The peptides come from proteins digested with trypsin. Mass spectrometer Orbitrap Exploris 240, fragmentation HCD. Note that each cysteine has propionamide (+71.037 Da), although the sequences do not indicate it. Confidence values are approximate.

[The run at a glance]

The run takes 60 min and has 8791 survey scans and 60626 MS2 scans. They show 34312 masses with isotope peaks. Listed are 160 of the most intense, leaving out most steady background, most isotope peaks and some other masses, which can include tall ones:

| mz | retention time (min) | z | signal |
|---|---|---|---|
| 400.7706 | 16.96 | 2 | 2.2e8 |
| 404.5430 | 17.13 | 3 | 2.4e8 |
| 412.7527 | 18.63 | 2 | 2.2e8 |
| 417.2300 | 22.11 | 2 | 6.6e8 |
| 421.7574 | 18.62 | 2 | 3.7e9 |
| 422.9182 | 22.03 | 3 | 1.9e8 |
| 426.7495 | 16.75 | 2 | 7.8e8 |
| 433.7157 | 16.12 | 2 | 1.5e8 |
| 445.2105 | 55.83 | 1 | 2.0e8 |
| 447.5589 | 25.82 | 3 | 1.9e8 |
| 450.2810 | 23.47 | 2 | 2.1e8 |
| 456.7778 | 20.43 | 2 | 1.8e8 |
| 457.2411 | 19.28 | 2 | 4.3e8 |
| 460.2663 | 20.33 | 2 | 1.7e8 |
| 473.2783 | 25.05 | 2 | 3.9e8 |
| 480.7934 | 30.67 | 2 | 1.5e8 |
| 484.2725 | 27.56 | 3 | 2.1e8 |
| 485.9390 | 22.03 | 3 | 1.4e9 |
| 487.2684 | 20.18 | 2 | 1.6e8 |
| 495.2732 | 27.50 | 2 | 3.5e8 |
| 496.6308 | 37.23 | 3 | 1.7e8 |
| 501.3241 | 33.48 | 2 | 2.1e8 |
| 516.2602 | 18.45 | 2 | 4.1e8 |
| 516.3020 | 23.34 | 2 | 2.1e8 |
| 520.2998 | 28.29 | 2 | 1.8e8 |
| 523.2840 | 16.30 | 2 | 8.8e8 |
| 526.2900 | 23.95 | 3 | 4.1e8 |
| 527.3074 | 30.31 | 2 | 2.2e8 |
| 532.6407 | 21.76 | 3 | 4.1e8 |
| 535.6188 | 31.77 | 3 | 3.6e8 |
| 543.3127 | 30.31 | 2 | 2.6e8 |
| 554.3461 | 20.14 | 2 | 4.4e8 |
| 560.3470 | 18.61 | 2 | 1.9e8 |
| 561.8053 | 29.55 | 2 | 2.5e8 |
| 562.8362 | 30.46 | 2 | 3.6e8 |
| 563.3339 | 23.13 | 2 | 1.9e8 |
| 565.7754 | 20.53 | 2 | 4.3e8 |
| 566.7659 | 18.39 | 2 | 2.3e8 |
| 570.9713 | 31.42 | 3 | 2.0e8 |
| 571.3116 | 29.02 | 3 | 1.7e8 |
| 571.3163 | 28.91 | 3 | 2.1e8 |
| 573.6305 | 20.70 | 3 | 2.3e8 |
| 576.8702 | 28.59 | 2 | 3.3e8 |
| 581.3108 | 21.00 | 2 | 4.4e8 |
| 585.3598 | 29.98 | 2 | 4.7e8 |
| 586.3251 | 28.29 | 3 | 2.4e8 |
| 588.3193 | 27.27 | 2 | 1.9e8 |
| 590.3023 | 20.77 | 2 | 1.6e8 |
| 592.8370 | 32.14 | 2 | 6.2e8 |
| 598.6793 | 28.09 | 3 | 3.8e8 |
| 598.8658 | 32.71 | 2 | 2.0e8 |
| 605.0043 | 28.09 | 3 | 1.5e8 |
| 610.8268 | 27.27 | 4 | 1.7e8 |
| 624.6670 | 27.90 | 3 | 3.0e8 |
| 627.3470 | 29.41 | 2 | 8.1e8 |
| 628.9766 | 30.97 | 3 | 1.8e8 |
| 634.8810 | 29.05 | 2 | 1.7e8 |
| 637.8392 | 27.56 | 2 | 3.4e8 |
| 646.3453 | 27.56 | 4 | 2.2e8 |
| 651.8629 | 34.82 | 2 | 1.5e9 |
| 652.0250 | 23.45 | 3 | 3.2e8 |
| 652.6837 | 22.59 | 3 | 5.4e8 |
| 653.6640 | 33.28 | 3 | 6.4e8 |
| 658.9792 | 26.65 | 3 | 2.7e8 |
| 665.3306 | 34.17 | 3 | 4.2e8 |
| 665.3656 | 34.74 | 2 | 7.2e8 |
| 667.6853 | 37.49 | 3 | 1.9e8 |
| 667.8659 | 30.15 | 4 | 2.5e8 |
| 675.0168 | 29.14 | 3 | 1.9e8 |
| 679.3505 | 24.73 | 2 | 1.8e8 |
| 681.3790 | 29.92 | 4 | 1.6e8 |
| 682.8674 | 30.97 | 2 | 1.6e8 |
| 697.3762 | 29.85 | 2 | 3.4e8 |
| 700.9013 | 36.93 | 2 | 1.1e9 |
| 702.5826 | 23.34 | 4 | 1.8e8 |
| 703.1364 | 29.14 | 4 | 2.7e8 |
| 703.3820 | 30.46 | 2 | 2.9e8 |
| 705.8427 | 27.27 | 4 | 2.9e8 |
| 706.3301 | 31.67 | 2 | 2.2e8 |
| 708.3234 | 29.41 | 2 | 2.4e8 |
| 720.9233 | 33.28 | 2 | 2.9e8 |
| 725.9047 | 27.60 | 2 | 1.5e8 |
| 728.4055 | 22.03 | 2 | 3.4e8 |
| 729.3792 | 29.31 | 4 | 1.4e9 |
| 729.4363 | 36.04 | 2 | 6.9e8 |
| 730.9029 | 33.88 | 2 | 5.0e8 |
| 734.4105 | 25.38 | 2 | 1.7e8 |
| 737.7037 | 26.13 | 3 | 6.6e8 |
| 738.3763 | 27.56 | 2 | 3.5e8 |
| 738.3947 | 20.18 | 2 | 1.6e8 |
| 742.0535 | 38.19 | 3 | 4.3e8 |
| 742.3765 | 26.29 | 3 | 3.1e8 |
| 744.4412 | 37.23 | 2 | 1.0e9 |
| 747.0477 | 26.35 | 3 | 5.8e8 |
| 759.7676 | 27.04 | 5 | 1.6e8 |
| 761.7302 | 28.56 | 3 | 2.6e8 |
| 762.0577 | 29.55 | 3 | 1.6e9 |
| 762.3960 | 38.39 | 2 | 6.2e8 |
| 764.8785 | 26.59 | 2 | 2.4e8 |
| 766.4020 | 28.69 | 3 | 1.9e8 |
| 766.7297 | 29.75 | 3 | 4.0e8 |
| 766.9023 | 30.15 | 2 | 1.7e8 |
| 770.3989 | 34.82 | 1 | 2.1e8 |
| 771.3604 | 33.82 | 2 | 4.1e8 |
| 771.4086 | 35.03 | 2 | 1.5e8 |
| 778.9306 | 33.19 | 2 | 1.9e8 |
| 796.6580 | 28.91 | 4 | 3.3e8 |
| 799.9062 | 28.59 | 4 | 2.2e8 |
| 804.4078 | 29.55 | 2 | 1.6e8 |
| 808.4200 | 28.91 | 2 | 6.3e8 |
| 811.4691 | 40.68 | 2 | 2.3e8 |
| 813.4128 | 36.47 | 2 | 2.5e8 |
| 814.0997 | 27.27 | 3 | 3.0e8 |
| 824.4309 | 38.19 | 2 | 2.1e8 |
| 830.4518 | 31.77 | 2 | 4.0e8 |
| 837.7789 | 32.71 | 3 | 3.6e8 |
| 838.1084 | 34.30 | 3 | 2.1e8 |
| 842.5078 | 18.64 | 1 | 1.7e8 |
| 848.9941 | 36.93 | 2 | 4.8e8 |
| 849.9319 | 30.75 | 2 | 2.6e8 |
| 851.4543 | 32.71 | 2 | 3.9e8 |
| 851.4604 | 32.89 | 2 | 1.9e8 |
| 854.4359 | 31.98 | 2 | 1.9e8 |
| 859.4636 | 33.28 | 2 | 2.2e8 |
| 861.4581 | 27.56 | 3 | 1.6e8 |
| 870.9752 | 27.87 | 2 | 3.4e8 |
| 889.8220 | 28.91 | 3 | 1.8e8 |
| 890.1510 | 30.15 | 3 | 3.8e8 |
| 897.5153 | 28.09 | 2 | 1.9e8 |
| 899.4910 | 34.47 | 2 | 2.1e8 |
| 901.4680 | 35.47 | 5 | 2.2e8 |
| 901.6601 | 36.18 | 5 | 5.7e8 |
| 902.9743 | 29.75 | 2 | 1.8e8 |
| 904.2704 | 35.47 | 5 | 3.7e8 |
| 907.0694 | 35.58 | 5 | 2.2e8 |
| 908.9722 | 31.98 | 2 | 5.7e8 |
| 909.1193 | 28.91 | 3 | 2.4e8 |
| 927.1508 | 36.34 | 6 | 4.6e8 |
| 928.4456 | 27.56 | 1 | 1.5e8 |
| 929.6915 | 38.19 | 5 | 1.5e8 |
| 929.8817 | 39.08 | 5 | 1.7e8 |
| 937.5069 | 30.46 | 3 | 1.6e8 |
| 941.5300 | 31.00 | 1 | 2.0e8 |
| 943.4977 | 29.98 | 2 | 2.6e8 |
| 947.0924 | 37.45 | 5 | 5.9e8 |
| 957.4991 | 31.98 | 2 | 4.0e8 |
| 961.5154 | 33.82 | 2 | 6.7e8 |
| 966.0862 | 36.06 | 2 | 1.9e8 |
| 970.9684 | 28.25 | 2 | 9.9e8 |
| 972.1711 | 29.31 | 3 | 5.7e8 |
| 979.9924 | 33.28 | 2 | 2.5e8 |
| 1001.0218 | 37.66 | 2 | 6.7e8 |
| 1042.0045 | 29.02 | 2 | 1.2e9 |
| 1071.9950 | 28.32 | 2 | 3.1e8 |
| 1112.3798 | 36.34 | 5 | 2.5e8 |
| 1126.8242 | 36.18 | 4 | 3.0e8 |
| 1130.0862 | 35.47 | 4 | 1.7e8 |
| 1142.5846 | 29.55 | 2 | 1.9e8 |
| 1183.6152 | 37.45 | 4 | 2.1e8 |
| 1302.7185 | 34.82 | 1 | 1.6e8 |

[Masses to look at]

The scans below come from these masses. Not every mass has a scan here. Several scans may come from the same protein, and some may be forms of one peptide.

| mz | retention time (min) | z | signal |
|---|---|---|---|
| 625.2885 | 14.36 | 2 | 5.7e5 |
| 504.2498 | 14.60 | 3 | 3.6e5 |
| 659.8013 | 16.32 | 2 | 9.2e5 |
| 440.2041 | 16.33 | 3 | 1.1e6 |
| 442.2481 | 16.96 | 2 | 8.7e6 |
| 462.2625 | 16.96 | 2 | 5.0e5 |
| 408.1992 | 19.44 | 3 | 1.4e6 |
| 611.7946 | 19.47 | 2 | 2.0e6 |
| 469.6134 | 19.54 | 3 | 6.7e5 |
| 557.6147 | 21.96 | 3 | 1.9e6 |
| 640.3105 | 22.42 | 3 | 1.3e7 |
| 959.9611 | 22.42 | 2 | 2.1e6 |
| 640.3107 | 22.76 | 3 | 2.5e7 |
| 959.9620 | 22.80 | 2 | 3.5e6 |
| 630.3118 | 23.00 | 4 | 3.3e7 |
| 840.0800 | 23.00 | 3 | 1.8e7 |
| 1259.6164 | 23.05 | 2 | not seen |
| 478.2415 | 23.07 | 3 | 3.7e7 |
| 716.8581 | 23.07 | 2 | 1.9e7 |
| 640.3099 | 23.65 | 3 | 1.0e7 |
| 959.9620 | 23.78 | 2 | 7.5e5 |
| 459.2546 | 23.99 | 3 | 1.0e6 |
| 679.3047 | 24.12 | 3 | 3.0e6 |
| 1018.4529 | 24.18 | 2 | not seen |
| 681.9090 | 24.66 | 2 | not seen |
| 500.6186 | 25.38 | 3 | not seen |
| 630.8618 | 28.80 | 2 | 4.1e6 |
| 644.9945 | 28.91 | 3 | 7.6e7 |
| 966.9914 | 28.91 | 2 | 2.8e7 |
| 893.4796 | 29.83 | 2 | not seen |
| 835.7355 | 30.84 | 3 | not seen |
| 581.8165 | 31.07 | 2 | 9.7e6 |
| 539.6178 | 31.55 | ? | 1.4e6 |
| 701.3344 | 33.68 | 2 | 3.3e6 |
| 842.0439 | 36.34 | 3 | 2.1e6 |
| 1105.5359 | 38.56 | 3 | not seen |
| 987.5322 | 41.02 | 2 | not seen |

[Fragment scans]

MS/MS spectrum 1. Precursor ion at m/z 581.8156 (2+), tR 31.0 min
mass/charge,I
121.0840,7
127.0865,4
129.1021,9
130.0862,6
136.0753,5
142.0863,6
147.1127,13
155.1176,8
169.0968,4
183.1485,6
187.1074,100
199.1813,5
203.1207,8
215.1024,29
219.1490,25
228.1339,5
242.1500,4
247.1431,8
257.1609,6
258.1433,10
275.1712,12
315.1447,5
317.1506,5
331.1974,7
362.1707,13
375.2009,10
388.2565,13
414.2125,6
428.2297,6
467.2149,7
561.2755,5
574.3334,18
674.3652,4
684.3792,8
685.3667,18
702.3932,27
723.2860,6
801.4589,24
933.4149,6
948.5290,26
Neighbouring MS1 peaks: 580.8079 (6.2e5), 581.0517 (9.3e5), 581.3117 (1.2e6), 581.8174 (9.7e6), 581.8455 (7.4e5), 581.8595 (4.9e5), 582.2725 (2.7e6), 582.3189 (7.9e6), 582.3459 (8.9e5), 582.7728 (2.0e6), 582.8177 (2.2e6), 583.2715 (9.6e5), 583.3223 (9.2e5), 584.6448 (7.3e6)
Candidate sequences:
  DVFVQWLQK, very strong
Peaks accounted for: y1-H2O (129.10), y1-NH3 (130.09), y1 (147.11), a2 (187.11), b2 (215.10), internal VF-CO (219.15), internal VQ (228.13), internal LQ (242.15), internal VF (247.14), y2-H2O (257.16), y2-NH3 (258.14), y2 (275.17), internal QW (315.14), b3 (362.17), internal FVQ (375.20), y3 (388.26), internal VQW (414.21), internal QWL (428.23), y4 (574.33), y5-NH3 (685.37), y5 (702.39), y6 (801.46), y7 (948.53)

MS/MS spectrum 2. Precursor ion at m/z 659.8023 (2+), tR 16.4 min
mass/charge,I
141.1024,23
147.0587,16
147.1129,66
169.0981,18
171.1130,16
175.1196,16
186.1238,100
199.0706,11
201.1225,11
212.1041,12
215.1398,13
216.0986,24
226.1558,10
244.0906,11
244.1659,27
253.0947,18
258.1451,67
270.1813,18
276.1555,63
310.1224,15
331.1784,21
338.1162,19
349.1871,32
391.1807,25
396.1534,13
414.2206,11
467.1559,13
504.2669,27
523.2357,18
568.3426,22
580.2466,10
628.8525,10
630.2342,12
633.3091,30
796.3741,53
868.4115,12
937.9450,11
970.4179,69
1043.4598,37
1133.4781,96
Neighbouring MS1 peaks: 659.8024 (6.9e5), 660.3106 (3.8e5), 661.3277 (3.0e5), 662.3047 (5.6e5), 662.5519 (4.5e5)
Candidate sequences:
  GKYCYELDEK, very strong
Peaks accounted for: y1 (147.11), b2-NH3 (169.10), b2 (186.12), y2-H2O (258.15), y2 (276.16), internal YC-CO (310.12), b3-H2O (331.18), internal YC (338.12), b3 (349.19), y3 (391.18), internal CYE (467.16), y4 (504.27), b4 (523.24), internal CYEL (580.25), y5 (633.31), y6 (796.37), y7 (970.42), b8 (1043.46), y8 (1133.48)

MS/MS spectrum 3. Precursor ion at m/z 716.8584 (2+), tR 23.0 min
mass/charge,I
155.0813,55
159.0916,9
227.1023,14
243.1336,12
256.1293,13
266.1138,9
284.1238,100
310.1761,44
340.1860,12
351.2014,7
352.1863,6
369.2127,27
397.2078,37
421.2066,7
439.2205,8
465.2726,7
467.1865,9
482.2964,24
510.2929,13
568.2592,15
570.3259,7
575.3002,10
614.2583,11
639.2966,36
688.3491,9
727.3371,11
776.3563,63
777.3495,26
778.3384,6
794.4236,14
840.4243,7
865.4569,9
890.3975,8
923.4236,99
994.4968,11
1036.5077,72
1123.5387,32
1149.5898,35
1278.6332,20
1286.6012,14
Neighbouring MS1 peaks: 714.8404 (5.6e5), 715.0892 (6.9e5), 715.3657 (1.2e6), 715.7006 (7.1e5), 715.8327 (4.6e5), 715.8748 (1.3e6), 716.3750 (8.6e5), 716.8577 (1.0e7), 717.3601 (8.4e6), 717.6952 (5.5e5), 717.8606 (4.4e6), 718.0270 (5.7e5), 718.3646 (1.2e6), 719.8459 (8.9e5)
Candidate sequences:
  GPELLFHAEEYK, very strong
Peaks accounted for: b2 (155.08), internal PE (227.10), internal EL (243.13), a3 (256.13), b3-H2O (266.11), b3 (284.12), y2 (310.18), internal PEL (340.19), a4 (369.21), b4 (397.21), y3-H2O (421.21), y3 (439.22), internal HAEE (467.19), a5 (482.30), b5 (510.29), y4 (568.26), y9++ (575.30), y5 (639.30), y11++ (688.35), y6 (776.36), b7 (794.42), b8 (865.46), y7 (923.42), b9 (994.50), y8 (1036.51), b10 (1123.54), y9 (1149.59), y10 (1278.63), b11 (1286.60)

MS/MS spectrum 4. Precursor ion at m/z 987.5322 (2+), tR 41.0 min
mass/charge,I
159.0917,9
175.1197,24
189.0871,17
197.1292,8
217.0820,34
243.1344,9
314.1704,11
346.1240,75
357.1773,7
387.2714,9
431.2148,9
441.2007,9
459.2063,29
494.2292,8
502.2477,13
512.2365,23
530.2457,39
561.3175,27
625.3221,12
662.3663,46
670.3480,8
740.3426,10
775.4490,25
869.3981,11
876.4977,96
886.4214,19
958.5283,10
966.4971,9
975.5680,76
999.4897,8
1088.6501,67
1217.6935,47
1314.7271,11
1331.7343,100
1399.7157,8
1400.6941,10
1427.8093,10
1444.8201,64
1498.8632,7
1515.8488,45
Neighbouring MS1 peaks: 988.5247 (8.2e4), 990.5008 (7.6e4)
Candidate sequences:
  SEELALNELVTLTCLVR, very strong
Peaks accounted for: y1 (175.12), a2 (189.09), b2 (217.08), internal EL (243.13), internal ELA (314.17), b3 (346.12), internal LNE (357.18), y3 (387.27), a4 (431.21), b4-H2O (441.20), b4 (459.21), a5 (502.25), b5-H2O (512.24), b5 (530.25), y4 (561.32), b6-H2O (625.32), y5 (662.37), b7-NH3 (740.34), y6 (775.45), y7 (876.50), b8 (886.42), y8 (975.57), y9 (1088.65), y10 (1217.69), y11 (1331.73), y12 (1444.82), y13 (1515.85)

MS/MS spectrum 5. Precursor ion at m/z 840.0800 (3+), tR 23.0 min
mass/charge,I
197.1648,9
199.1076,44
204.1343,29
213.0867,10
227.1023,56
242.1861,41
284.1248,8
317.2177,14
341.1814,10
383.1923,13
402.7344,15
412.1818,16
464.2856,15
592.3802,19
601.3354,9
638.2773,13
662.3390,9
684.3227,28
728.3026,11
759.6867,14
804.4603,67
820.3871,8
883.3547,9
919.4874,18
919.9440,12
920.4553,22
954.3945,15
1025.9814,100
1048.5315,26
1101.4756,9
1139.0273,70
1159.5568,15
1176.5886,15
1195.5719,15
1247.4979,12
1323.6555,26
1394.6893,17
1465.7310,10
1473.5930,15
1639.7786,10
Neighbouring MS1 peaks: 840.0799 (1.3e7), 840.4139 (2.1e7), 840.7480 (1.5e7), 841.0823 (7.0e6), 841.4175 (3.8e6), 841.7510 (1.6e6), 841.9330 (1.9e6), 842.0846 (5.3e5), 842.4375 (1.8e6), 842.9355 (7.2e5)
Candidate sequences:
  LKPEPDAQCAAFQEDPDKFLGK, very strong
Peaks accounted for: internal PE-CO (199.11), y2 (204.13), internal PD (213.09), internal PE (227.10), b2 (242.19), internal PDA (284.12), y3 (317.22), internal PDK (341.18), y7++ (402.73), internal PDAQ (412.18), y4 (464.29), y5 (592.38), internal PDKFL (601.34), internal PEPDAQ (638.28), y20+++ (759.69), y7 (804.46), y14++ (820.39), y8 (919.49), y16++ (919.94), y18++ (1025.98), y9 (1048.53), y20++ (1139.03), y10-NH3 (1159.56), y10 (1176.59), b11 (1195.57), y11 (1323.66), y12 (1394.69), y13 (1465.73), y14 (1639.78)

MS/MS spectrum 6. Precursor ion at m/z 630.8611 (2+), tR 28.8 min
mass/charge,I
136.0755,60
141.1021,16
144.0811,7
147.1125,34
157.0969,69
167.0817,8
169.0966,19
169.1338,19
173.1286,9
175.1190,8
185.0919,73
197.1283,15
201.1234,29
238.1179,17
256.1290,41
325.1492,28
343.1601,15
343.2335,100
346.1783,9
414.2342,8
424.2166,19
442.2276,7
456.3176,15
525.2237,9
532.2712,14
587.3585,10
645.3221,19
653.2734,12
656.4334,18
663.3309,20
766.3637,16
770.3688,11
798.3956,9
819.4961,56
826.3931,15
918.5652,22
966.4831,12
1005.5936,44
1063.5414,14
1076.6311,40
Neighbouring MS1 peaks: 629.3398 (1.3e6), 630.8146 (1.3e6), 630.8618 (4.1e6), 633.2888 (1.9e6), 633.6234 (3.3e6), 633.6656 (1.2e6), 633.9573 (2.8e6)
Candidate sequences:
  SPASVYSLLPVK, very strong
Peaks accounted for: Y immonium (136.08), internal PA-CO (141.10), y1 (147.11), a2 (157.10), b2-H2O (167.08), internal PA (169.10), internal PV-CO (169.13), internal SL-CO (173.13), b2 (185.09), internal PV (197.13), internal SL (201.12), b3-H2O (238.12), b3 (256.13), b4-H2O (325.15), b4 (343.16), y3 (343.23), a5 (414.23), b5-H2O (424.22), b5 (442.23), y4 (456.32), y6 (656.43), y7 (819.50), y8 (918.57), y9 (1005.59), y10 (1076.63)

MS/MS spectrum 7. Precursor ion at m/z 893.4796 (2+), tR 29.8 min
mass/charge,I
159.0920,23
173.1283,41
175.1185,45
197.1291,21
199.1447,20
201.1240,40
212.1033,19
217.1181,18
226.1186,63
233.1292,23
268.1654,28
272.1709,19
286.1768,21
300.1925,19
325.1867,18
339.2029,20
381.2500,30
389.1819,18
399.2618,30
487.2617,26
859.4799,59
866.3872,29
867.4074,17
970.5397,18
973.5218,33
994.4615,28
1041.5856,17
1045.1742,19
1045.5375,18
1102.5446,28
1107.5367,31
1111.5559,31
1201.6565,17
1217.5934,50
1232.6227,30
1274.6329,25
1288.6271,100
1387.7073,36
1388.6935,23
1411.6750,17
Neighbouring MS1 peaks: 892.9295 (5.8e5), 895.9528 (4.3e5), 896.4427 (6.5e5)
Candidate sequences:
  VVSLVADENPFAQGALR, very strong
Peaks accounted for: internal SL-CO (173.13), y1 (175.12), b2 (199.14), internal SL (201.12), internal NP (212.10), b3-H2O (268.17), b3 (286.18), internal VSL (300.19), b4-H2O (381.25), b4 (399.26), y9++ (487.26), y8 (859.48), y9 (973.52), y11 (1217.59), y12 (1288.63), y13 (1387.71)

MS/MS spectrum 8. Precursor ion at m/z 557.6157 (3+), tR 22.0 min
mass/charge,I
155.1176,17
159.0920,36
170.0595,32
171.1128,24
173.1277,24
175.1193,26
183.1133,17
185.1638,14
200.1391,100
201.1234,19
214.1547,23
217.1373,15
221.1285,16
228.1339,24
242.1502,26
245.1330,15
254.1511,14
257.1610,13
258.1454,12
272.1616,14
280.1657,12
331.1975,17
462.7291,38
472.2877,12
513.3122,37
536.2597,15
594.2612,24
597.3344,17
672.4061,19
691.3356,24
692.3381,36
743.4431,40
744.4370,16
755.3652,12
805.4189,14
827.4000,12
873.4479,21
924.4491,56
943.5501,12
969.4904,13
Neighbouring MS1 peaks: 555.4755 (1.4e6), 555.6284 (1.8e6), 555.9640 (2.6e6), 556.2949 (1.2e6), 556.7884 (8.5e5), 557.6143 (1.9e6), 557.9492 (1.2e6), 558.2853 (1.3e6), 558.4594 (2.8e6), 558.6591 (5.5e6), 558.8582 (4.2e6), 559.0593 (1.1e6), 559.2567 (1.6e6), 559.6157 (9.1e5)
Candidate sequences:
  NIQIMFPGSSHQPSK, strong
Peaks accounted for: a2 (200.14), y4-H2O++ (221.13), b2 (228.13), y3 (331.20), y9++ (462.73), y10++ (536.26), internal PGSSHQ (594.26), y8 (827.40), y9 (924.45)

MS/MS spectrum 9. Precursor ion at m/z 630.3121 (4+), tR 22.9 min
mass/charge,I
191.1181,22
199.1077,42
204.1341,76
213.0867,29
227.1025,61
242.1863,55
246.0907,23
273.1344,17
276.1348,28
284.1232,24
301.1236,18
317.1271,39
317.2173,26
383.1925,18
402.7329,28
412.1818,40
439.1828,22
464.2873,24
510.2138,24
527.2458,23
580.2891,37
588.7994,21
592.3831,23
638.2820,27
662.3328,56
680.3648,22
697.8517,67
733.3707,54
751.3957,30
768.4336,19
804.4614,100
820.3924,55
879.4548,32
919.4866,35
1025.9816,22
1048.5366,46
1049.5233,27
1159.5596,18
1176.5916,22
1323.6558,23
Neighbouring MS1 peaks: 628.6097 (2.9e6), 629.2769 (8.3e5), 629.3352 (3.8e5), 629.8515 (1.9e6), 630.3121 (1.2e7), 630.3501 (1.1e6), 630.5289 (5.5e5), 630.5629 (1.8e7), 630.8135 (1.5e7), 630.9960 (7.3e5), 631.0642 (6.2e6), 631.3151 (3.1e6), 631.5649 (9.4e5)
Same neutral mass as scan 5, in a different charge state and at about the same time. Recurring here: scan 5's y7, y7++, y8, y9, y10, y11, y14++ and y18++.
Candidate sequences:
  LKPEPDAQCAAFQEDPDKFLGK, very strong
Peaks accounted for: internal PE-CO (199.11), y2 (204.13), internal PD (213.09), internal PE (227.10), b2 (242.19), internal CA (246.09), internal FQ (276.13), internal PDA (284.12), internal CAA (317.13), y3 (317.22), y7++ (402.73), internal PDAQ (412.18), internal PEPD (439.18), y4 (464.29), y10-NH3++ (580.29), y10++ (588.80), y5 (592.38), internal PEPDAQ (638.28), y11++ (662.33), b6 (680.36), y12++ (697.85), y13++ (733.37), b7 (751.40), y7 (804.46), y14++ (820.39), b8 (879.45), y8 (919.49), y18++ (1025.98), y9 (1048.54), y10-NH3 (1159.56), y10 (1176.59), y11 (1323.66)

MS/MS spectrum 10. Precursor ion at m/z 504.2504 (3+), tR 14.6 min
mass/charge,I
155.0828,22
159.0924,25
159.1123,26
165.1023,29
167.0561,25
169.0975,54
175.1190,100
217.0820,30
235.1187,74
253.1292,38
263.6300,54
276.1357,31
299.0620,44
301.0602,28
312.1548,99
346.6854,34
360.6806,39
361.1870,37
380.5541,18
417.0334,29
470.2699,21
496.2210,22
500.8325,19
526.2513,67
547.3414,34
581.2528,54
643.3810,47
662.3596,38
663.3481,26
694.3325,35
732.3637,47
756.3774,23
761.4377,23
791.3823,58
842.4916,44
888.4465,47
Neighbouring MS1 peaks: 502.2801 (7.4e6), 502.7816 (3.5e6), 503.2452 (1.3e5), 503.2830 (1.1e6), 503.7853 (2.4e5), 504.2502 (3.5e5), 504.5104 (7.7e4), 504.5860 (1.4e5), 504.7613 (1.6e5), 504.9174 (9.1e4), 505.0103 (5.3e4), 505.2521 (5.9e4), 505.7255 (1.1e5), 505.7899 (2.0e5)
Candidate sequences:
  HPPHGPPPLGPCPH, very strong
Peaks accounted for: b2 (235.12), y2 (253.13), b5++ (263.63), b6++ (312.15), b7++ (360.68), b5 (526.25), y5 (581.25), y6 (694.33), y7 (791.38), y8 (888.45)

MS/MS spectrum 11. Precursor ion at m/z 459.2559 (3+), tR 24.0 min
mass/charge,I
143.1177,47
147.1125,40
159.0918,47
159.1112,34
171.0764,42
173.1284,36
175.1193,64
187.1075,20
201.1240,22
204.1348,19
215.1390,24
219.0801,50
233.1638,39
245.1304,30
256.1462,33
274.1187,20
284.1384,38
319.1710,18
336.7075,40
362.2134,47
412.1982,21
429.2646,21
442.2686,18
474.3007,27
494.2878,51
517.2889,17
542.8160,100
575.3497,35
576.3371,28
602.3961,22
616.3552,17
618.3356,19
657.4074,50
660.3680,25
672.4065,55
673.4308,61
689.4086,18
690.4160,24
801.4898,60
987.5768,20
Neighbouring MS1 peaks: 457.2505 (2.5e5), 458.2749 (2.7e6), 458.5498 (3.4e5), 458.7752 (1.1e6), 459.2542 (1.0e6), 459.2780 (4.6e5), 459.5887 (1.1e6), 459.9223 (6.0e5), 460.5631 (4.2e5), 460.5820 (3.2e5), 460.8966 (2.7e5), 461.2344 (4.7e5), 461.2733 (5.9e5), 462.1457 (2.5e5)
Candidate sequences:
  GSFPWQAKLVSR, very strong
Peaks accounted for: W immonium (159.09), y1 (175.12), b3-H2O (274.12), y9+++ (362.21), internal PWQ (412.20), y4 (474.30), y8++ (494.29), y9++ (542.82), y5 (602.40), y10++ (616.36), y6 (673.43), y7 (801.49), y8 (987.58)

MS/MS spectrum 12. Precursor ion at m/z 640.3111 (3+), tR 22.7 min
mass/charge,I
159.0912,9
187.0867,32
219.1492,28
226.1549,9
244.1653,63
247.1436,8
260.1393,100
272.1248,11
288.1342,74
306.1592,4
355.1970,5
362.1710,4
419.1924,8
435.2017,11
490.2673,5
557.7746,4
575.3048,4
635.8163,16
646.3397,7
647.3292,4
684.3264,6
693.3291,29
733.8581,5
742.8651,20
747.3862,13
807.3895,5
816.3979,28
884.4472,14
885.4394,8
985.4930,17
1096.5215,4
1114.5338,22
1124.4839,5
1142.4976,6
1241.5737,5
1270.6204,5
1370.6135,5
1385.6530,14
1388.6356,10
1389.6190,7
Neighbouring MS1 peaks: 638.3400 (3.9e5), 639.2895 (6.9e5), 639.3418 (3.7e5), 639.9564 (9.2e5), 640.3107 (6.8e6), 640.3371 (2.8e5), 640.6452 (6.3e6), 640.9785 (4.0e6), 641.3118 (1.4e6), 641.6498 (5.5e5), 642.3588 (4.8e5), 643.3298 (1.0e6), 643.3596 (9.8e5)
Candidate sequences:
  TWFVDGVETHTATTEPK, very strong
Peaks accounted for: W immonium (159.09), internal FV-CO (219.15), y2-H2O (226.15), y2 (244.17), internal FV (247.14), a2 (260.14), internal VDG (272.12), b2 (288.13), y3-H2O (355.20), internal FVD (362.17), internal FVDG (419.19), b3 (435.20), y10++ (557.77), y5 (575.30), y12++ (635.82), y6 (646.34), y13-H2O++ (684.33), y13++ (693.33), y14-H2O++ (733.86), y14++ (742.87), y7 (747.39), y15-H2O++ (807.39), y15++ (816.40), y8 (884.45), y9 (985.49), y10-H2O (1096.52), y10 (1114.53), y12 (1270.62), y13 (1385.65)

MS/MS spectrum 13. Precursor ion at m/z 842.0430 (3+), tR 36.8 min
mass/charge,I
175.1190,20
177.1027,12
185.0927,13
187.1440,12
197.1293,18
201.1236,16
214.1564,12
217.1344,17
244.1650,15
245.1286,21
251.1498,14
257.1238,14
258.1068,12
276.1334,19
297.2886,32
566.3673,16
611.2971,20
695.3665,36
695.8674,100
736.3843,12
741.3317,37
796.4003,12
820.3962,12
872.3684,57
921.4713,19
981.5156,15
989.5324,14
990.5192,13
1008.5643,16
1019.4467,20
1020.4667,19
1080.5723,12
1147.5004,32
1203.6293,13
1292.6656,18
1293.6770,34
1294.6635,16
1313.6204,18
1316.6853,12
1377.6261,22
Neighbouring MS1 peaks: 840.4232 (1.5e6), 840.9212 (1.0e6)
Candidate sequences:
  HLNFNDMFQPFFDM(+15.99)IHQAQQ, moderate
  HLNFNDMFQP(+15.99)FFDMIHQAQQ, very weak
These differ only in where the modification sits.
Fragments explained for the leading candidate: b2 (251.15), y2-H2O (257.12), y2-NH3 (258.11), y5 (611.30), b6 (741.33), b7 (872.37), b8 (1019.45), b9 (1147.50), y11-CH4SO (1313.62), y11 (1377.63)

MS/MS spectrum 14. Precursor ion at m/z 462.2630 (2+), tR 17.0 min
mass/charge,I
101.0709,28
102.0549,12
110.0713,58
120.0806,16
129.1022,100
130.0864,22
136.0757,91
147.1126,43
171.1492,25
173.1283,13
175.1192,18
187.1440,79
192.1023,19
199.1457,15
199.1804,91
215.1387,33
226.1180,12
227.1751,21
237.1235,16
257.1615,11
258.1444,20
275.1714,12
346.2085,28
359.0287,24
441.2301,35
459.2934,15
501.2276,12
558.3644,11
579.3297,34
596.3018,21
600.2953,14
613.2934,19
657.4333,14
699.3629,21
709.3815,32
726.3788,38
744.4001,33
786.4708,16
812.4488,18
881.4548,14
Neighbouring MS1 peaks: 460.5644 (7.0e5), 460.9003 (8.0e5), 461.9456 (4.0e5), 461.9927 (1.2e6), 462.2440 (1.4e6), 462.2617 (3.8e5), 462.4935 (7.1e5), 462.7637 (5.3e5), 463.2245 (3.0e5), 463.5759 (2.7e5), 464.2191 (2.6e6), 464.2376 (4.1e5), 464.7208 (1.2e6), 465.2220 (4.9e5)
Candidate sequences:
  TLIYATNK, strong
Peaks accounted for: y1-H2O (129.10), y1-NH3 (130.09), Y immonium (136.08), y1 (147.11), a2 (187.14), b2 (215.14), y5 (596.30), y6 (709.38)
Another precursor seems to contribute: IIAGDKEVVIAQK/3 at m/z 461.95, with b2 (227.18), y2 (275.17), y3 (346.21), y4 (459.29), y5 (558.36), y6 (657.43), y7 (786.47)

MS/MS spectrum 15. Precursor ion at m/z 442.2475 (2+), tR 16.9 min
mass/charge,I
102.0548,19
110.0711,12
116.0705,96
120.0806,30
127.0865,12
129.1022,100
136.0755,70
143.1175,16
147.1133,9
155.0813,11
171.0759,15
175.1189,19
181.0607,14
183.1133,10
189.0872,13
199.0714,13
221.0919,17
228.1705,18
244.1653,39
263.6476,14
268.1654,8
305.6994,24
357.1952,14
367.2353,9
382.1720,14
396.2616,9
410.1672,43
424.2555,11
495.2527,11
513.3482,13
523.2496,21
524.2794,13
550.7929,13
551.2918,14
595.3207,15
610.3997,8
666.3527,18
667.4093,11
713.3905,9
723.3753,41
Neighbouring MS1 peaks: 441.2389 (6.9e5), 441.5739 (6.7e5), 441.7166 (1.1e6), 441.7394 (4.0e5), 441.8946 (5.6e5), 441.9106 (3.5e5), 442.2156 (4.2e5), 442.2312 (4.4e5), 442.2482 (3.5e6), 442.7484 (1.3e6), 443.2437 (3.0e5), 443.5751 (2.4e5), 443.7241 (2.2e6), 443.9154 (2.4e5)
Candidate sequences:
  ESGPGLVKP, very strong
Peaks accounted for: a1 (102.05), y1 (116.07), a2 (189.09), b2-H2O (199.07), y2 (244.17), internal PGL (268.17), y6++ (305.70), internal PGLV (367.24), b5-H2O (410.17), y5 (513.35), b6-H2O (523.25), y6 (610.40), y7 (667.41)

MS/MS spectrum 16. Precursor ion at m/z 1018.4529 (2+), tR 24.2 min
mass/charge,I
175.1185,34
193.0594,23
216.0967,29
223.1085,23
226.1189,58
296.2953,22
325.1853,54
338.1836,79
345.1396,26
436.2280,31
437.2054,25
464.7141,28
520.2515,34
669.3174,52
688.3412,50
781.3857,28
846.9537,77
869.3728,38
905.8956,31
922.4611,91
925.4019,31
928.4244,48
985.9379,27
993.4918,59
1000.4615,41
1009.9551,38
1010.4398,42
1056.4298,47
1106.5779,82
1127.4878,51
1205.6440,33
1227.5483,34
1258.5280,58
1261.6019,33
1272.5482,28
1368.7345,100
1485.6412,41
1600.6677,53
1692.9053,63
Candidate sequences:
  NIAHDNLMAMAQESGDYR, very strong
Peaks accounted for: y1 (175.12), y2 (338.18), internal QES (345.14), b4 (436.23), y15++ (869.37), y8 (925.40), prec-NH3++ (1009.96), y9 (1056.43), y10 (1127.49), y11 (1258.53), y13 (1485.64), y14 (1600.67)

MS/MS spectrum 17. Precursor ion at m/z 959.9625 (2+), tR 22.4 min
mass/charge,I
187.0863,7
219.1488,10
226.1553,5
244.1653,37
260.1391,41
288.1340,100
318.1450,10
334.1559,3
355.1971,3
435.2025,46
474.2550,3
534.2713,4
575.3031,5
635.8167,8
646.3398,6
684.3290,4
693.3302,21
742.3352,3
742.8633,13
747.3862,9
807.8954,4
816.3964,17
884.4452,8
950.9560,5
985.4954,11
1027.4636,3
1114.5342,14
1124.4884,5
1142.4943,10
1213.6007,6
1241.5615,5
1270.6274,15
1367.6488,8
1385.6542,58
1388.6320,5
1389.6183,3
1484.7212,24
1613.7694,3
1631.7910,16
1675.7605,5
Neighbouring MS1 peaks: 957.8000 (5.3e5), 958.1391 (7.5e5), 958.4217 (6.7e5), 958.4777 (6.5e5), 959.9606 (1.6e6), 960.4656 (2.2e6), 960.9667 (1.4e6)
Same neutral mass as scan 12, in a different charge state and at about the same time. Shared peaks include that scan's y9, y10, y12, y12++, y13, y13++, y14++ and y15++.
Candidate sequences:
  TWFVDGVETHTATTEPK, very strong
Peaks accounted for: y2-H2O (226.16), y2 (244.17), a2 (260.14), b2 (288.13), internal WF (334.16), y3-H2O (355.20), b3 (435.20), y4 (474.26), b4 (534.27), y5 (575.30), y12++ (635.82), y6 (646.34), y13-H2O++ (684.33), y13++ (693.33), y14++ (742.86), y7 (747.39), y15++ (816.40), y8 (884.45), prec-H2O++ (950.96), y9 (985.50), y10 (1114.53), y11 (1213.60), y12 (1270.63), y13-H2O (1367.65), y13 (1385.65), y14 (1484.72), y15-H2O (1613.77), y15 (1631.79), b15 (1675.76)

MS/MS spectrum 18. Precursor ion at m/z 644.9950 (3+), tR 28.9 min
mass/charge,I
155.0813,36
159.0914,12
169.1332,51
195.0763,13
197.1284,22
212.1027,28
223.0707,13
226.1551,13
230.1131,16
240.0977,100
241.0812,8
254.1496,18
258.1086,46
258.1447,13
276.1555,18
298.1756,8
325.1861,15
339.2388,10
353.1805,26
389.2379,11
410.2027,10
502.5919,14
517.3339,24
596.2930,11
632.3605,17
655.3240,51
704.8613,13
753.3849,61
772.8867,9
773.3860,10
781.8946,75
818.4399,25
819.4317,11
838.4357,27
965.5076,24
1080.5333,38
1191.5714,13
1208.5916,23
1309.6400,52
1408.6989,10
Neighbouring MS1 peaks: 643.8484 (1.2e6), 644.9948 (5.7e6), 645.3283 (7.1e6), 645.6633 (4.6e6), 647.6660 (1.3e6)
Candidate sequences:
  EQLGPVTQDFWDKLEK, very strong
Peaks accounted for: internal GP (155.08), W immonium (159.09), internal PV-CO (169.13), internal PV (197.13), a2 (230.11), b2-H2O (240.10), b2-NH3 (241.08), internal GPV (254.15), b2 (258.11), y2-H2O (258.14), y2 (276.16), internal PVT (298.18), b3-H2O (353.18), y3 (389.24), b4-H2O (410.20), y4 (517.33), y9-NH3++ (596.29), y5 (632.36), y10++ (655.32), y11++ (704.86), y12++ (753.38), y13-NH3++ (773.39), y13++ (781.89), y6 (818.44), y14++ (838.44), y7 (965.51), y8 (1080.53), y9-NH3 (1191.57), y9 (1208.59), y10 (1309.64), y11 (1408.70)

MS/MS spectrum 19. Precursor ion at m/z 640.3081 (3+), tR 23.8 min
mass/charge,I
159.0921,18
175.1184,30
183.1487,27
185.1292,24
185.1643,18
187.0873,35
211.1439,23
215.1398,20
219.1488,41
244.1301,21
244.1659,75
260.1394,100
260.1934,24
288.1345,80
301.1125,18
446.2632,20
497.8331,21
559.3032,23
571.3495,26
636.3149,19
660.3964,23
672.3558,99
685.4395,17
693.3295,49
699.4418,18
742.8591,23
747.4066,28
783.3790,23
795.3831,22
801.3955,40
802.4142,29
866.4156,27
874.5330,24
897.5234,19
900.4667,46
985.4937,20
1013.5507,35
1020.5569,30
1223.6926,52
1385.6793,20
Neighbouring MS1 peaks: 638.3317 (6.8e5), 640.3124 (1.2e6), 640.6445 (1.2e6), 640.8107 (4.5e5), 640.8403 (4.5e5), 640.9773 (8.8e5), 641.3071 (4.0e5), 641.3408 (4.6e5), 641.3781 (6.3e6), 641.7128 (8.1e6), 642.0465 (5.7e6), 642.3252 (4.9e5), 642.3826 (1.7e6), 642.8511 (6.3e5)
Same neutral mass as scan 17, at another charge. Recurring here: scan 17's b2, y2, y9, y13++ and y14++.
Candidate sequences:
  TWFVDGVETHTATTEPK, moderate
Peaks accounted for: W immonium (159.09), y2 (244.17), a2 (260.14), b2 (288.13), y13++ (693.33), y14++ (742.86), y9 (985.49)

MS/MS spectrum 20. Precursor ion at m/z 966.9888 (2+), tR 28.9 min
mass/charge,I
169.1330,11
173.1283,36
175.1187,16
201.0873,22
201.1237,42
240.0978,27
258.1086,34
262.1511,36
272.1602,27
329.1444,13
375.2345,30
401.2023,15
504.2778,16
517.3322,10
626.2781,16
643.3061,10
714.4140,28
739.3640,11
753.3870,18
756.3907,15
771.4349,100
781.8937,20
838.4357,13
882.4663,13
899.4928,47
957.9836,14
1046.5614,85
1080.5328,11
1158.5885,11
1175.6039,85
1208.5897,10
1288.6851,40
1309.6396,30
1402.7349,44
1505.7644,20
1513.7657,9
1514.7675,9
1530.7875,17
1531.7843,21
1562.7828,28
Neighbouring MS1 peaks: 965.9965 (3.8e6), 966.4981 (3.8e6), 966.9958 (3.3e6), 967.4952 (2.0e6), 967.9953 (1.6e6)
The same neutral mass as scan 18, at another charge and at about the same time. Shared peaks include scan 18's b2, y4, y8, y9, y10, y12++, y13++ and y14++.
Candidate sequences:
  EQLGPVTQDFWDKLEK, strong
Peaks accounted for: b2-H2O (240.10), b2 (258.11), y4 (517.33), y12++ (753.39), y13++ (781.89), y14++ (838.44), prec-H2O++ (957.98), y8 (1080.53), y9 (1208.59), y10 (1309.64), y12 (1505.76), y13 (1562.78)
Another precursor seems to contribute: SLAEQNLEFQGPLEISR/2 at m/z 966.00, with y1 (175.12), b2 (201.12), y2 (262.15), b3 (272.16), y3 (375.23), b4 (401.20), y4 (504.28), b6 (643.31), y6 (714.41), b7 (756.39), y7 (771.43), y8 (899.49), y9 (1046.56), y10 (1175.60), y11 (1288.69), y12 (1402.73), y13 (1530.79)

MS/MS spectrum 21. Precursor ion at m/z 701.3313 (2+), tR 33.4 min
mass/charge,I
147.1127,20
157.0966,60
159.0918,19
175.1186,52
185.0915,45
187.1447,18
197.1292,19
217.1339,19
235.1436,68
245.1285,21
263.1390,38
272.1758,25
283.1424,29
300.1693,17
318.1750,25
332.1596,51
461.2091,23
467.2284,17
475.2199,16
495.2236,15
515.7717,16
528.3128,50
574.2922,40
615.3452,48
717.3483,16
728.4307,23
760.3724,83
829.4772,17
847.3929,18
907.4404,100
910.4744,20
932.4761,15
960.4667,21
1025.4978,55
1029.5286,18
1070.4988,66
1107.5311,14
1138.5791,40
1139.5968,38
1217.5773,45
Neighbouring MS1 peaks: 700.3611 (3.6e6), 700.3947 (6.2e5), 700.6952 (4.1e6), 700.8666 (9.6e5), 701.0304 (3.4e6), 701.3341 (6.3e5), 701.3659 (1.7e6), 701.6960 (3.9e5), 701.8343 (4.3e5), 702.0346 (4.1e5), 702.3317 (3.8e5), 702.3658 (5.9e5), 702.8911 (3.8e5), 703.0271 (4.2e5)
Candidate sequences:
  SPFYFWINGDR, very strong
Peaks accounted for: a2 (157.10), W immonium (159.09), y1 (175.12), b2 (185.09), internal PF-CO (217.13), internal PF (245.13), internal WI-CO (272.18), internal WI (300.17), b3 (332.16), y4 (461.21), a4 (467.23), b4 (495.22), y5 (574.29), y6 (760.37), y7 (907.44), y8 (1070.50), y9 (1217.58)

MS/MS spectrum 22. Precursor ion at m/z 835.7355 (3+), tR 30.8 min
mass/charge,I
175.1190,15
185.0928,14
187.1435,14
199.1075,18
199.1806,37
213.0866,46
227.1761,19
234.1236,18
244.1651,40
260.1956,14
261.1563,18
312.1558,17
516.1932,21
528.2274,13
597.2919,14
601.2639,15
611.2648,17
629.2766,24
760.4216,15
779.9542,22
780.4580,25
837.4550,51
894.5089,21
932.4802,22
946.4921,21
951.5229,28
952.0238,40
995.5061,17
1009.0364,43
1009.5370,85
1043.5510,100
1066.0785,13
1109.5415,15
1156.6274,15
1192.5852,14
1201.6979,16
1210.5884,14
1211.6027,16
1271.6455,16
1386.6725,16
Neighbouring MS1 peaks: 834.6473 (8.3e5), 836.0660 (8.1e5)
Candidate sequences: no reliable match

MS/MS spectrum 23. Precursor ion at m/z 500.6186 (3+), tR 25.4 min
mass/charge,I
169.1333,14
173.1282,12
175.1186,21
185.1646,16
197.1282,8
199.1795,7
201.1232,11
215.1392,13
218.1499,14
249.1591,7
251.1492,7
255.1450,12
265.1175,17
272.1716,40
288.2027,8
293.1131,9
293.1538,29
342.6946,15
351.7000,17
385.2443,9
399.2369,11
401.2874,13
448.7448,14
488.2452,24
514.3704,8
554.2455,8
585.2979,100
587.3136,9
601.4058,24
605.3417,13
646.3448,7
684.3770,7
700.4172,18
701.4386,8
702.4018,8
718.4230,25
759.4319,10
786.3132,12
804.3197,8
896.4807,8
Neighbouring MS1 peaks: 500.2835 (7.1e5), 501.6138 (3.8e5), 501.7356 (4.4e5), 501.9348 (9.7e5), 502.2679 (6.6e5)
Candidate sequences:
  VQLLQHPVQGQPR, moderate
  TERPRPNTFIIR, very weak
More than one peptide fits the precursor and some of the fragments.
Fragments explained for the leading candidate: y1 (175.12), y2-NH3 (255.15), y2 (272.17), y6++ (342.69), b6-NH3++ (351.70), y6 (684.38)

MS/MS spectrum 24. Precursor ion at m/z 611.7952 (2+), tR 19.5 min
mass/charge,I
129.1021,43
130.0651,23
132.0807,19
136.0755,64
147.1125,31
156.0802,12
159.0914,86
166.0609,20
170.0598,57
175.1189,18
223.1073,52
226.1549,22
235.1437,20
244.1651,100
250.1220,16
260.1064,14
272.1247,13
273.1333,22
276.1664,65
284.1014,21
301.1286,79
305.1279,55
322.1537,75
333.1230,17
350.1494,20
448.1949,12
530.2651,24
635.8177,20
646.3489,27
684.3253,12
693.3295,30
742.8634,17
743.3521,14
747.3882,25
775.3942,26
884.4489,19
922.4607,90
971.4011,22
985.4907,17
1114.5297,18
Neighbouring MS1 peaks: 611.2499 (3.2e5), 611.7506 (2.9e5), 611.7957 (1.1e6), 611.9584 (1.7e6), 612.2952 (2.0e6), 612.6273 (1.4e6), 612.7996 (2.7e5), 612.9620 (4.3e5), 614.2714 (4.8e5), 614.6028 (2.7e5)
Candidate sequences:
  YHFEALADTR, very strong
Peaks accounted for: Y immonium (136.08), y1 (175.12), a2 (273.13), y2 (276.17), b2 (301.13), b3 (448.19), y9++ (530.27), y6 (646.35), b6-H2O (743.35), y7 (775.39), y8 (922.46)

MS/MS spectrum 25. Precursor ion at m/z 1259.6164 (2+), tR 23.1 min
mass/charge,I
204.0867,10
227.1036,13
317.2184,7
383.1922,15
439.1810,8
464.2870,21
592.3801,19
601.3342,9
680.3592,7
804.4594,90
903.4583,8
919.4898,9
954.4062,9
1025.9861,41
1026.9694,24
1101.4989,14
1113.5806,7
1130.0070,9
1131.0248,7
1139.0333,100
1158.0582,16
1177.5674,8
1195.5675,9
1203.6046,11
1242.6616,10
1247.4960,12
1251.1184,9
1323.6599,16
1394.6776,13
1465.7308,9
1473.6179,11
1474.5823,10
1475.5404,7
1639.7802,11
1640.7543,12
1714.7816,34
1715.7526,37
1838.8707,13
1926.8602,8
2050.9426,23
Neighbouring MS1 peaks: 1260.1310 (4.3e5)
The same neutral mass as scan 5, at another charge and at about the same time. The peaks in common include that scan's y7, y8, y11, y12, y13, y14, y18++ and y20++.
Candidate sequences:
  LKPEPDAQCAAFQEDPDKFLGK, very strong
Peaks accounted for: internal PE (227.10), y3 (317.22), internal PEPD (439.18), y4 (464.29), y5 (592.38), internal PDKFL (601.33), b6 (680.36), y7 (804.46), y8 (919.49), y18++ (1025.99), b19++ (1101.50), y20-H2O++ (1130.01), y20++ (1139.03), b20++ (1158.06), b11-H2O (1177.57), b11 (1195.57), prec-NH3++ (1251.12), y11 (1323.66), y12 (1394.68), y13 (1465.73), y14 (1639.78), b15 (1714.78), y16 (1838.87), b17 (1926.86), y18 (2050.94)

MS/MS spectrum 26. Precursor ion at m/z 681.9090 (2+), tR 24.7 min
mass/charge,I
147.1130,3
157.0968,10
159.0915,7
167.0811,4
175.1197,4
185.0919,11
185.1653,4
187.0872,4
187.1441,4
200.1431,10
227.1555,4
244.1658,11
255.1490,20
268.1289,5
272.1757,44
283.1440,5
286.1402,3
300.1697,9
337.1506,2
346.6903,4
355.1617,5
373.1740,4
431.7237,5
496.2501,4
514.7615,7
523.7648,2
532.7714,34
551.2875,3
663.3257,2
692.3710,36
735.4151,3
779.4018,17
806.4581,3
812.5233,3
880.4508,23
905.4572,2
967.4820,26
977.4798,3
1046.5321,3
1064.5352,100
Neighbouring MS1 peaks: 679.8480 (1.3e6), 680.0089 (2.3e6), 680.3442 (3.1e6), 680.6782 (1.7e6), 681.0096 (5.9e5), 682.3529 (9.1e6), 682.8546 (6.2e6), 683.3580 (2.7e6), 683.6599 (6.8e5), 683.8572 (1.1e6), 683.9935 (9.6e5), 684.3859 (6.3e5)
Candidate sequences:
  SLNHVAIASILPK, strong
Peaks accounted for: y1 (147.11), y2 (244.17), b7 (735.42), b8 (806.46), y8 (812.52)

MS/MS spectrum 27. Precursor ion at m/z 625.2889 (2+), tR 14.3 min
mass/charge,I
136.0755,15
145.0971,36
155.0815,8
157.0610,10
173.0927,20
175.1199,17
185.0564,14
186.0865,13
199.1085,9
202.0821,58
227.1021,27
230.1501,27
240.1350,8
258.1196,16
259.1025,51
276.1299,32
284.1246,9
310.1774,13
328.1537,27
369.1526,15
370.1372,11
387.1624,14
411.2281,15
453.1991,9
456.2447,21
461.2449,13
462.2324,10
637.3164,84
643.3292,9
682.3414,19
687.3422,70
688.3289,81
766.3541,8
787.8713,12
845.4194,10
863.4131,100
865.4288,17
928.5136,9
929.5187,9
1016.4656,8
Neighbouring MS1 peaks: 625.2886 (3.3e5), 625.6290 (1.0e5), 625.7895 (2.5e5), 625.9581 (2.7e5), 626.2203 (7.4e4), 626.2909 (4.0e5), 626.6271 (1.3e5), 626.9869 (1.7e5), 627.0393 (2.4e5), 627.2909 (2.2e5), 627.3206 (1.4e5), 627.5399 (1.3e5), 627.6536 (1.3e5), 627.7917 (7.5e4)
Candidate sequences:
  SNGQPEPETKY, very strong
Peaks accounted for: Y immonium (136.08), b2-NH3 (185.06), internal GQ (186.09), internal PE-CO (199.11), b2 (202.08), internal PE (227.10), internal TK (230.15), b3 (259.10), y2 (310.18), b4-H2O (369.15), b4-NH3 (370.14), b4 (387.16), y3 (411.23), internal PEPE (453.20), internal PETK (456.24), y5 (637.32), internal PEPETK (682.34), y6 (766.35), y7-H2O (845.42), y7 (863.41)

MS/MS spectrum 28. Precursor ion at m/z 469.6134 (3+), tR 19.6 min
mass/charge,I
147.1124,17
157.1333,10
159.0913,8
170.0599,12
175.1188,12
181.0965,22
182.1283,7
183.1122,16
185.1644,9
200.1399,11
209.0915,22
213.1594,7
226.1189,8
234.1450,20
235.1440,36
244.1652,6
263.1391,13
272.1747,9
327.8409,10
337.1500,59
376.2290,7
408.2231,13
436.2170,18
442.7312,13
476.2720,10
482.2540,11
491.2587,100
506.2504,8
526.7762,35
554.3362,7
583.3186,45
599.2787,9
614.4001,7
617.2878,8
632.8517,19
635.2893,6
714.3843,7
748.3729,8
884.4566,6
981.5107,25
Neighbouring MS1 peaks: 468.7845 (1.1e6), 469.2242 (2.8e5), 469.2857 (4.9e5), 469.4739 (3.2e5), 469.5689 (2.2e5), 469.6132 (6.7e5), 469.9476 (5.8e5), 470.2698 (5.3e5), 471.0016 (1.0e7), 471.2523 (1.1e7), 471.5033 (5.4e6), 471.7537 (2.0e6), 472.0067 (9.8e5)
Candidate sequences:
  WILTAAHTLRPK, strong
Peaks accounted for: y1 (147.11), W immonium (159.09), y2 (244.17), a2 (272.17), y6++ (376.23), y10++ (554.34), y5 (614.40)

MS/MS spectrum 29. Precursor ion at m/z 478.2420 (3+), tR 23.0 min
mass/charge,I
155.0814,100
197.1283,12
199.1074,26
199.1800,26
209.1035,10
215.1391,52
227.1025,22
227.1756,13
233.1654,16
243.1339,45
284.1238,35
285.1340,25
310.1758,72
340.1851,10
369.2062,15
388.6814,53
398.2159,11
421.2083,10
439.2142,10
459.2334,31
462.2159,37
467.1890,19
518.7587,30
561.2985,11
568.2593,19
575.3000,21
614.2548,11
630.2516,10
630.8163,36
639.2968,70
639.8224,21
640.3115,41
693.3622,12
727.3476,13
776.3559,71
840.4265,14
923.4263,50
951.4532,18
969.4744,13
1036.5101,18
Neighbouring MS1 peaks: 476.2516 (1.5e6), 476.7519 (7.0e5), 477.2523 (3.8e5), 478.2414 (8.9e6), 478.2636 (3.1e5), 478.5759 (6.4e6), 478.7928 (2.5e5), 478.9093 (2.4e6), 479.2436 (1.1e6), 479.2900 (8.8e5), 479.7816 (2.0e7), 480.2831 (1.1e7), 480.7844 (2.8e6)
Same neutral mass as scan 3, in a different charge state and at about the same time. Recurring here: that scan's y2, y3, y4, y5, y6, y7, y8 and y9++.
Candidate sequences:
  GPELLFHAEEYK, very strong
Peaks accounted for: b2 (155.08), internal PE-CO (199.11), internal LL-CO (199.18), internal HA (209.10), internal EL-CO (215.14), internal PE (227.10), internal LL (227.18), internal EL (243.13), b3 (284.12), internal FH (285.13), y2 (310.18), internal PEL (340.19), y6++ (388.68), internal LFH (398.22), y3-H2O (421.21), y3 (439.21), y11+++ (459.23), y7++ (462.22), internal HAEE (467.19), y8++ (518.76), y4 (568.26), y9++ (575.30), y10-H2O++ (630.82), y5 (639.30), y10++ (639.82), y6 (776.36), y7 (923.43), y8 (1036.51)

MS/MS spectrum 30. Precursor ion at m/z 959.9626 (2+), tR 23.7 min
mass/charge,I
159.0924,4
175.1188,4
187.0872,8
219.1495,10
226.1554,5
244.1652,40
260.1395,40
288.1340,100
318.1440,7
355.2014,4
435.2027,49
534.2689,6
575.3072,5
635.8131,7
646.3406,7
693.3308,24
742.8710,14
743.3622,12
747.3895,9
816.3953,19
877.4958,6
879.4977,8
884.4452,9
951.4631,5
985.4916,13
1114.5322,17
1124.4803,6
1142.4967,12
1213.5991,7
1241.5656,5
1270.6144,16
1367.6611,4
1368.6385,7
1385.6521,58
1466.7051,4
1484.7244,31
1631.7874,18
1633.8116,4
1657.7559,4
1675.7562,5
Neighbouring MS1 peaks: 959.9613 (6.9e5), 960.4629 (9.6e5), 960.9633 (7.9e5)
The same precursor as scan 17. The peaks in common include that scan's y12, y12++, y13, y13++, y14, y14++, y15 and y15++.
Candidate sequences:
  TWFVDGVETHTATTEPK, very strong
Peaks accounted for: W immonium (159.09), y2-H2O (226.16), y2 (244.17), a2 (260.14), b2 (288.13), y3-H2O (355.20), b3 (435.20), b4 (534.27), y5 (575.31), y12++ (635.81), y6 (646.34), y13++ (693.33), y14++ (742.87), y7 (747.39), y15++ (816.40), y8 (884.45), y9 (985.49), y10 (1114.53), y11 (1213.60), y12 (1270.61), y13-NH3 (1368.64), y13 (1385.65), y14-H2O (1466.71), y14 (1484.72), y15 (1631.79), b15-H2O (1657.76), b15 (1675.76)

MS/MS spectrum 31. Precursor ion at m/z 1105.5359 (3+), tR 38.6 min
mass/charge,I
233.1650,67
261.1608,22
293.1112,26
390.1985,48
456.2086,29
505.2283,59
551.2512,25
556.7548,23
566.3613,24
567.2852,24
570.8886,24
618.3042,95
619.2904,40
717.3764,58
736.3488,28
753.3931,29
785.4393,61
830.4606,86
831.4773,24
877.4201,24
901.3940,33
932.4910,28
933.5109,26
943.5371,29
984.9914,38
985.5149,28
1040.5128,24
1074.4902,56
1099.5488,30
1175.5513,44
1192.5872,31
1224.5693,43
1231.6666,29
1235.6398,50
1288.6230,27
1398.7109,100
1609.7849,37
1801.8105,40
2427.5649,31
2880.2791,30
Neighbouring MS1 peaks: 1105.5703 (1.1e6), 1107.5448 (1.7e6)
Candidate sequences:
  FINDYGTHYITSGSMGGIYEYILVLDNEK via the M+2 peak, strong
Peaks accounted for: a2 (233.17), b2 (261.16), internal YE (293.11), y3 (390.20), y4 (505.23), y5 (618.30), y6 (717.38), y7 (830.46), b17++ (901.39), y8 (943.54), b10 (1224.57), y10 (1235.64), y11 (1398.71), b17 (1801.81)

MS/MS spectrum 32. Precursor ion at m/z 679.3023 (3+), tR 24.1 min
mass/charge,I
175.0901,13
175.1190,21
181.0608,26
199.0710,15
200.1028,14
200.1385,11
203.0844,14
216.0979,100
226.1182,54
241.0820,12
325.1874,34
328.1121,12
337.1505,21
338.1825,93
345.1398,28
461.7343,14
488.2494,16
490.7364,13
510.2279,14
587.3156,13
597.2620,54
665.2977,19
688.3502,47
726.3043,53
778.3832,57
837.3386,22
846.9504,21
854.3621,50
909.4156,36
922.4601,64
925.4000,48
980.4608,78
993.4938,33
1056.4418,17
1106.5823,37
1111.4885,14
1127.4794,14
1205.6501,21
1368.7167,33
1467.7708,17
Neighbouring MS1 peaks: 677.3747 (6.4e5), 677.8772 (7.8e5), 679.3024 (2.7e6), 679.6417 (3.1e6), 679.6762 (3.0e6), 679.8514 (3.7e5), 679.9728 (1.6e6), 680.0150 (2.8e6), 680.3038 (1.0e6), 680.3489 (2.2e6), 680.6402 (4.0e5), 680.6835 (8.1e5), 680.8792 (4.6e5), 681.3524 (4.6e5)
Same neutral mass as scan 16, at another charge and at about the same time. Shared peaks include scan 16's y1, y2, y8, y9 and y10.
Candidate sequences:
  NIAHDNLMAMAQESGDYR, very strong
Peaks accounted for: internal MA-CO (175.09), y1 (175.12), internal AQ (200.10), a2 (200.14), internal MA (203.08), y2 (338.18), internal QES (345.14), b9++ (490.74), y4 (510.23), y5 (597.26), b6 (665.30), y6 (726.30), b7 (778.38), y7-NH3 (837.34), y7 (854.36), b8 (909.42), y8 (925.40), b9 (980.46), y9 (1056.44), y10 (1127.48)

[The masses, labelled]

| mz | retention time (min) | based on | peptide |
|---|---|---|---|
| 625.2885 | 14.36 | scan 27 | SNGQPEPETKY |
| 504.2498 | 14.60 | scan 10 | HPPHGPPPLGPCPH |
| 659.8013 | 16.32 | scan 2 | GKYCYELDEK |
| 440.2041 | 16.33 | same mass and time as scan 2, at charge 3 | GKYCYELDEK |
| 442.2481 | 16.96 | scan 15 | ESGPGLVKP |
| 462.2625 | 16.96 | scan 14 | TLIYATNK |
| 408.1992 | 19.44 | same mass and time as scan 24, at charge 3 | YHFEALADTR |
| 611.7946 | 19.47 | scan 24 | YHFEALADTR |
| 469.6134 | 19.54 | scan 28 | WILTAAHTLRPK |
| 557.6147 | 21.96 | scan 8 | NIQIMFPGSSHQPSK |
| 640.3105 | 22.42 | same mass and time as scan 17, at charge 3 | TWFVDGVETHTATTEPK |
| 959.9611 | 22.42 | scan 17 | TWFVDGVETHTATTEPK |
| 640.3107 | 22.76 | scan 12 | TWFVDGVETHTATTEPK |
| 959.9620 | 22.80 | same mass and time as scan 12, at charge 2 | TWFVDGVETHTATTEPK |
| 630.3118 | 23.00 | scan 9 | LKPEPDAQCAAFQEDPDKFLGK |
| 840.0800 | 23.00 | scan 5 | LKPEPDAQCAAFQEDPDKFLGK |
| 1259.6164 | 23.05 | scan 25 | LKPEPDAQCAAFQEDPDKFLGK |
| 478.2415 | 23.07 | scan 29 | GPELLFHAEEYK |
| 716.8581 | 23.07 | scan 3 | GPELLFHAEEYK |
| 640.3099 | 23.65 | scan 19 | TWFVDGVETHTATTEPK (uncertain) |
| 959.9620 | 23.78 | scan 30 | TWFVDGVETHTATTEPK |
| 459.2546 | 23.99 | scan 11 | GSFPWQAKLVSR |
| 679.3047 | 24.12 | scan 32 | NIAHDNLMAMAQESGDYR |
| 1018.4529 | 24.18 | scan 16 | NIAHDNLMAMAQESGDYR |
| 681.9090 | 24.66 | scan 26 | SLNHVAIASILPK |
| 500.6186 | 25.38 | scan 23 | VQLLQHPVQGQPR (uncertain) |
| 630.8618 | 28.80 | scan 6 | SPASVYSLLPVK |
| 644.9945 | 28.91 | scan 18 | EQLGPVTQDFWDKLEK |
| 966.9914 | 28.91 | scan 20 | EQLGPVTQDFWDKLEK |
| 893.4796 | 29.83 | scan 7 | VVSLVADENPFAQGALR |
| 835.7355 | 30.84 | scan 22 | not assigned |
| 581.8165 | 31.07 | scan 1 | DVFVQWLQK |
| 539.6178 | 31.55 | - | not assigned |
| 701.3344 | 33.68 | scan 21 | SPFYFWINGDR |
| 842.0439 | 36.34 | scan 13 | HLNFNDMFQPFFDM(+15.99)IHQAQQ (site uncertain) |
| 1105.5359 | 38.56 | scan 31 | FINDYGTHYITSGSMGGIYEYILVLDNEK via the M+2 peak |
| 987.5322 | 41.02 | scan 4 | SEELALNELVTLTCLVR |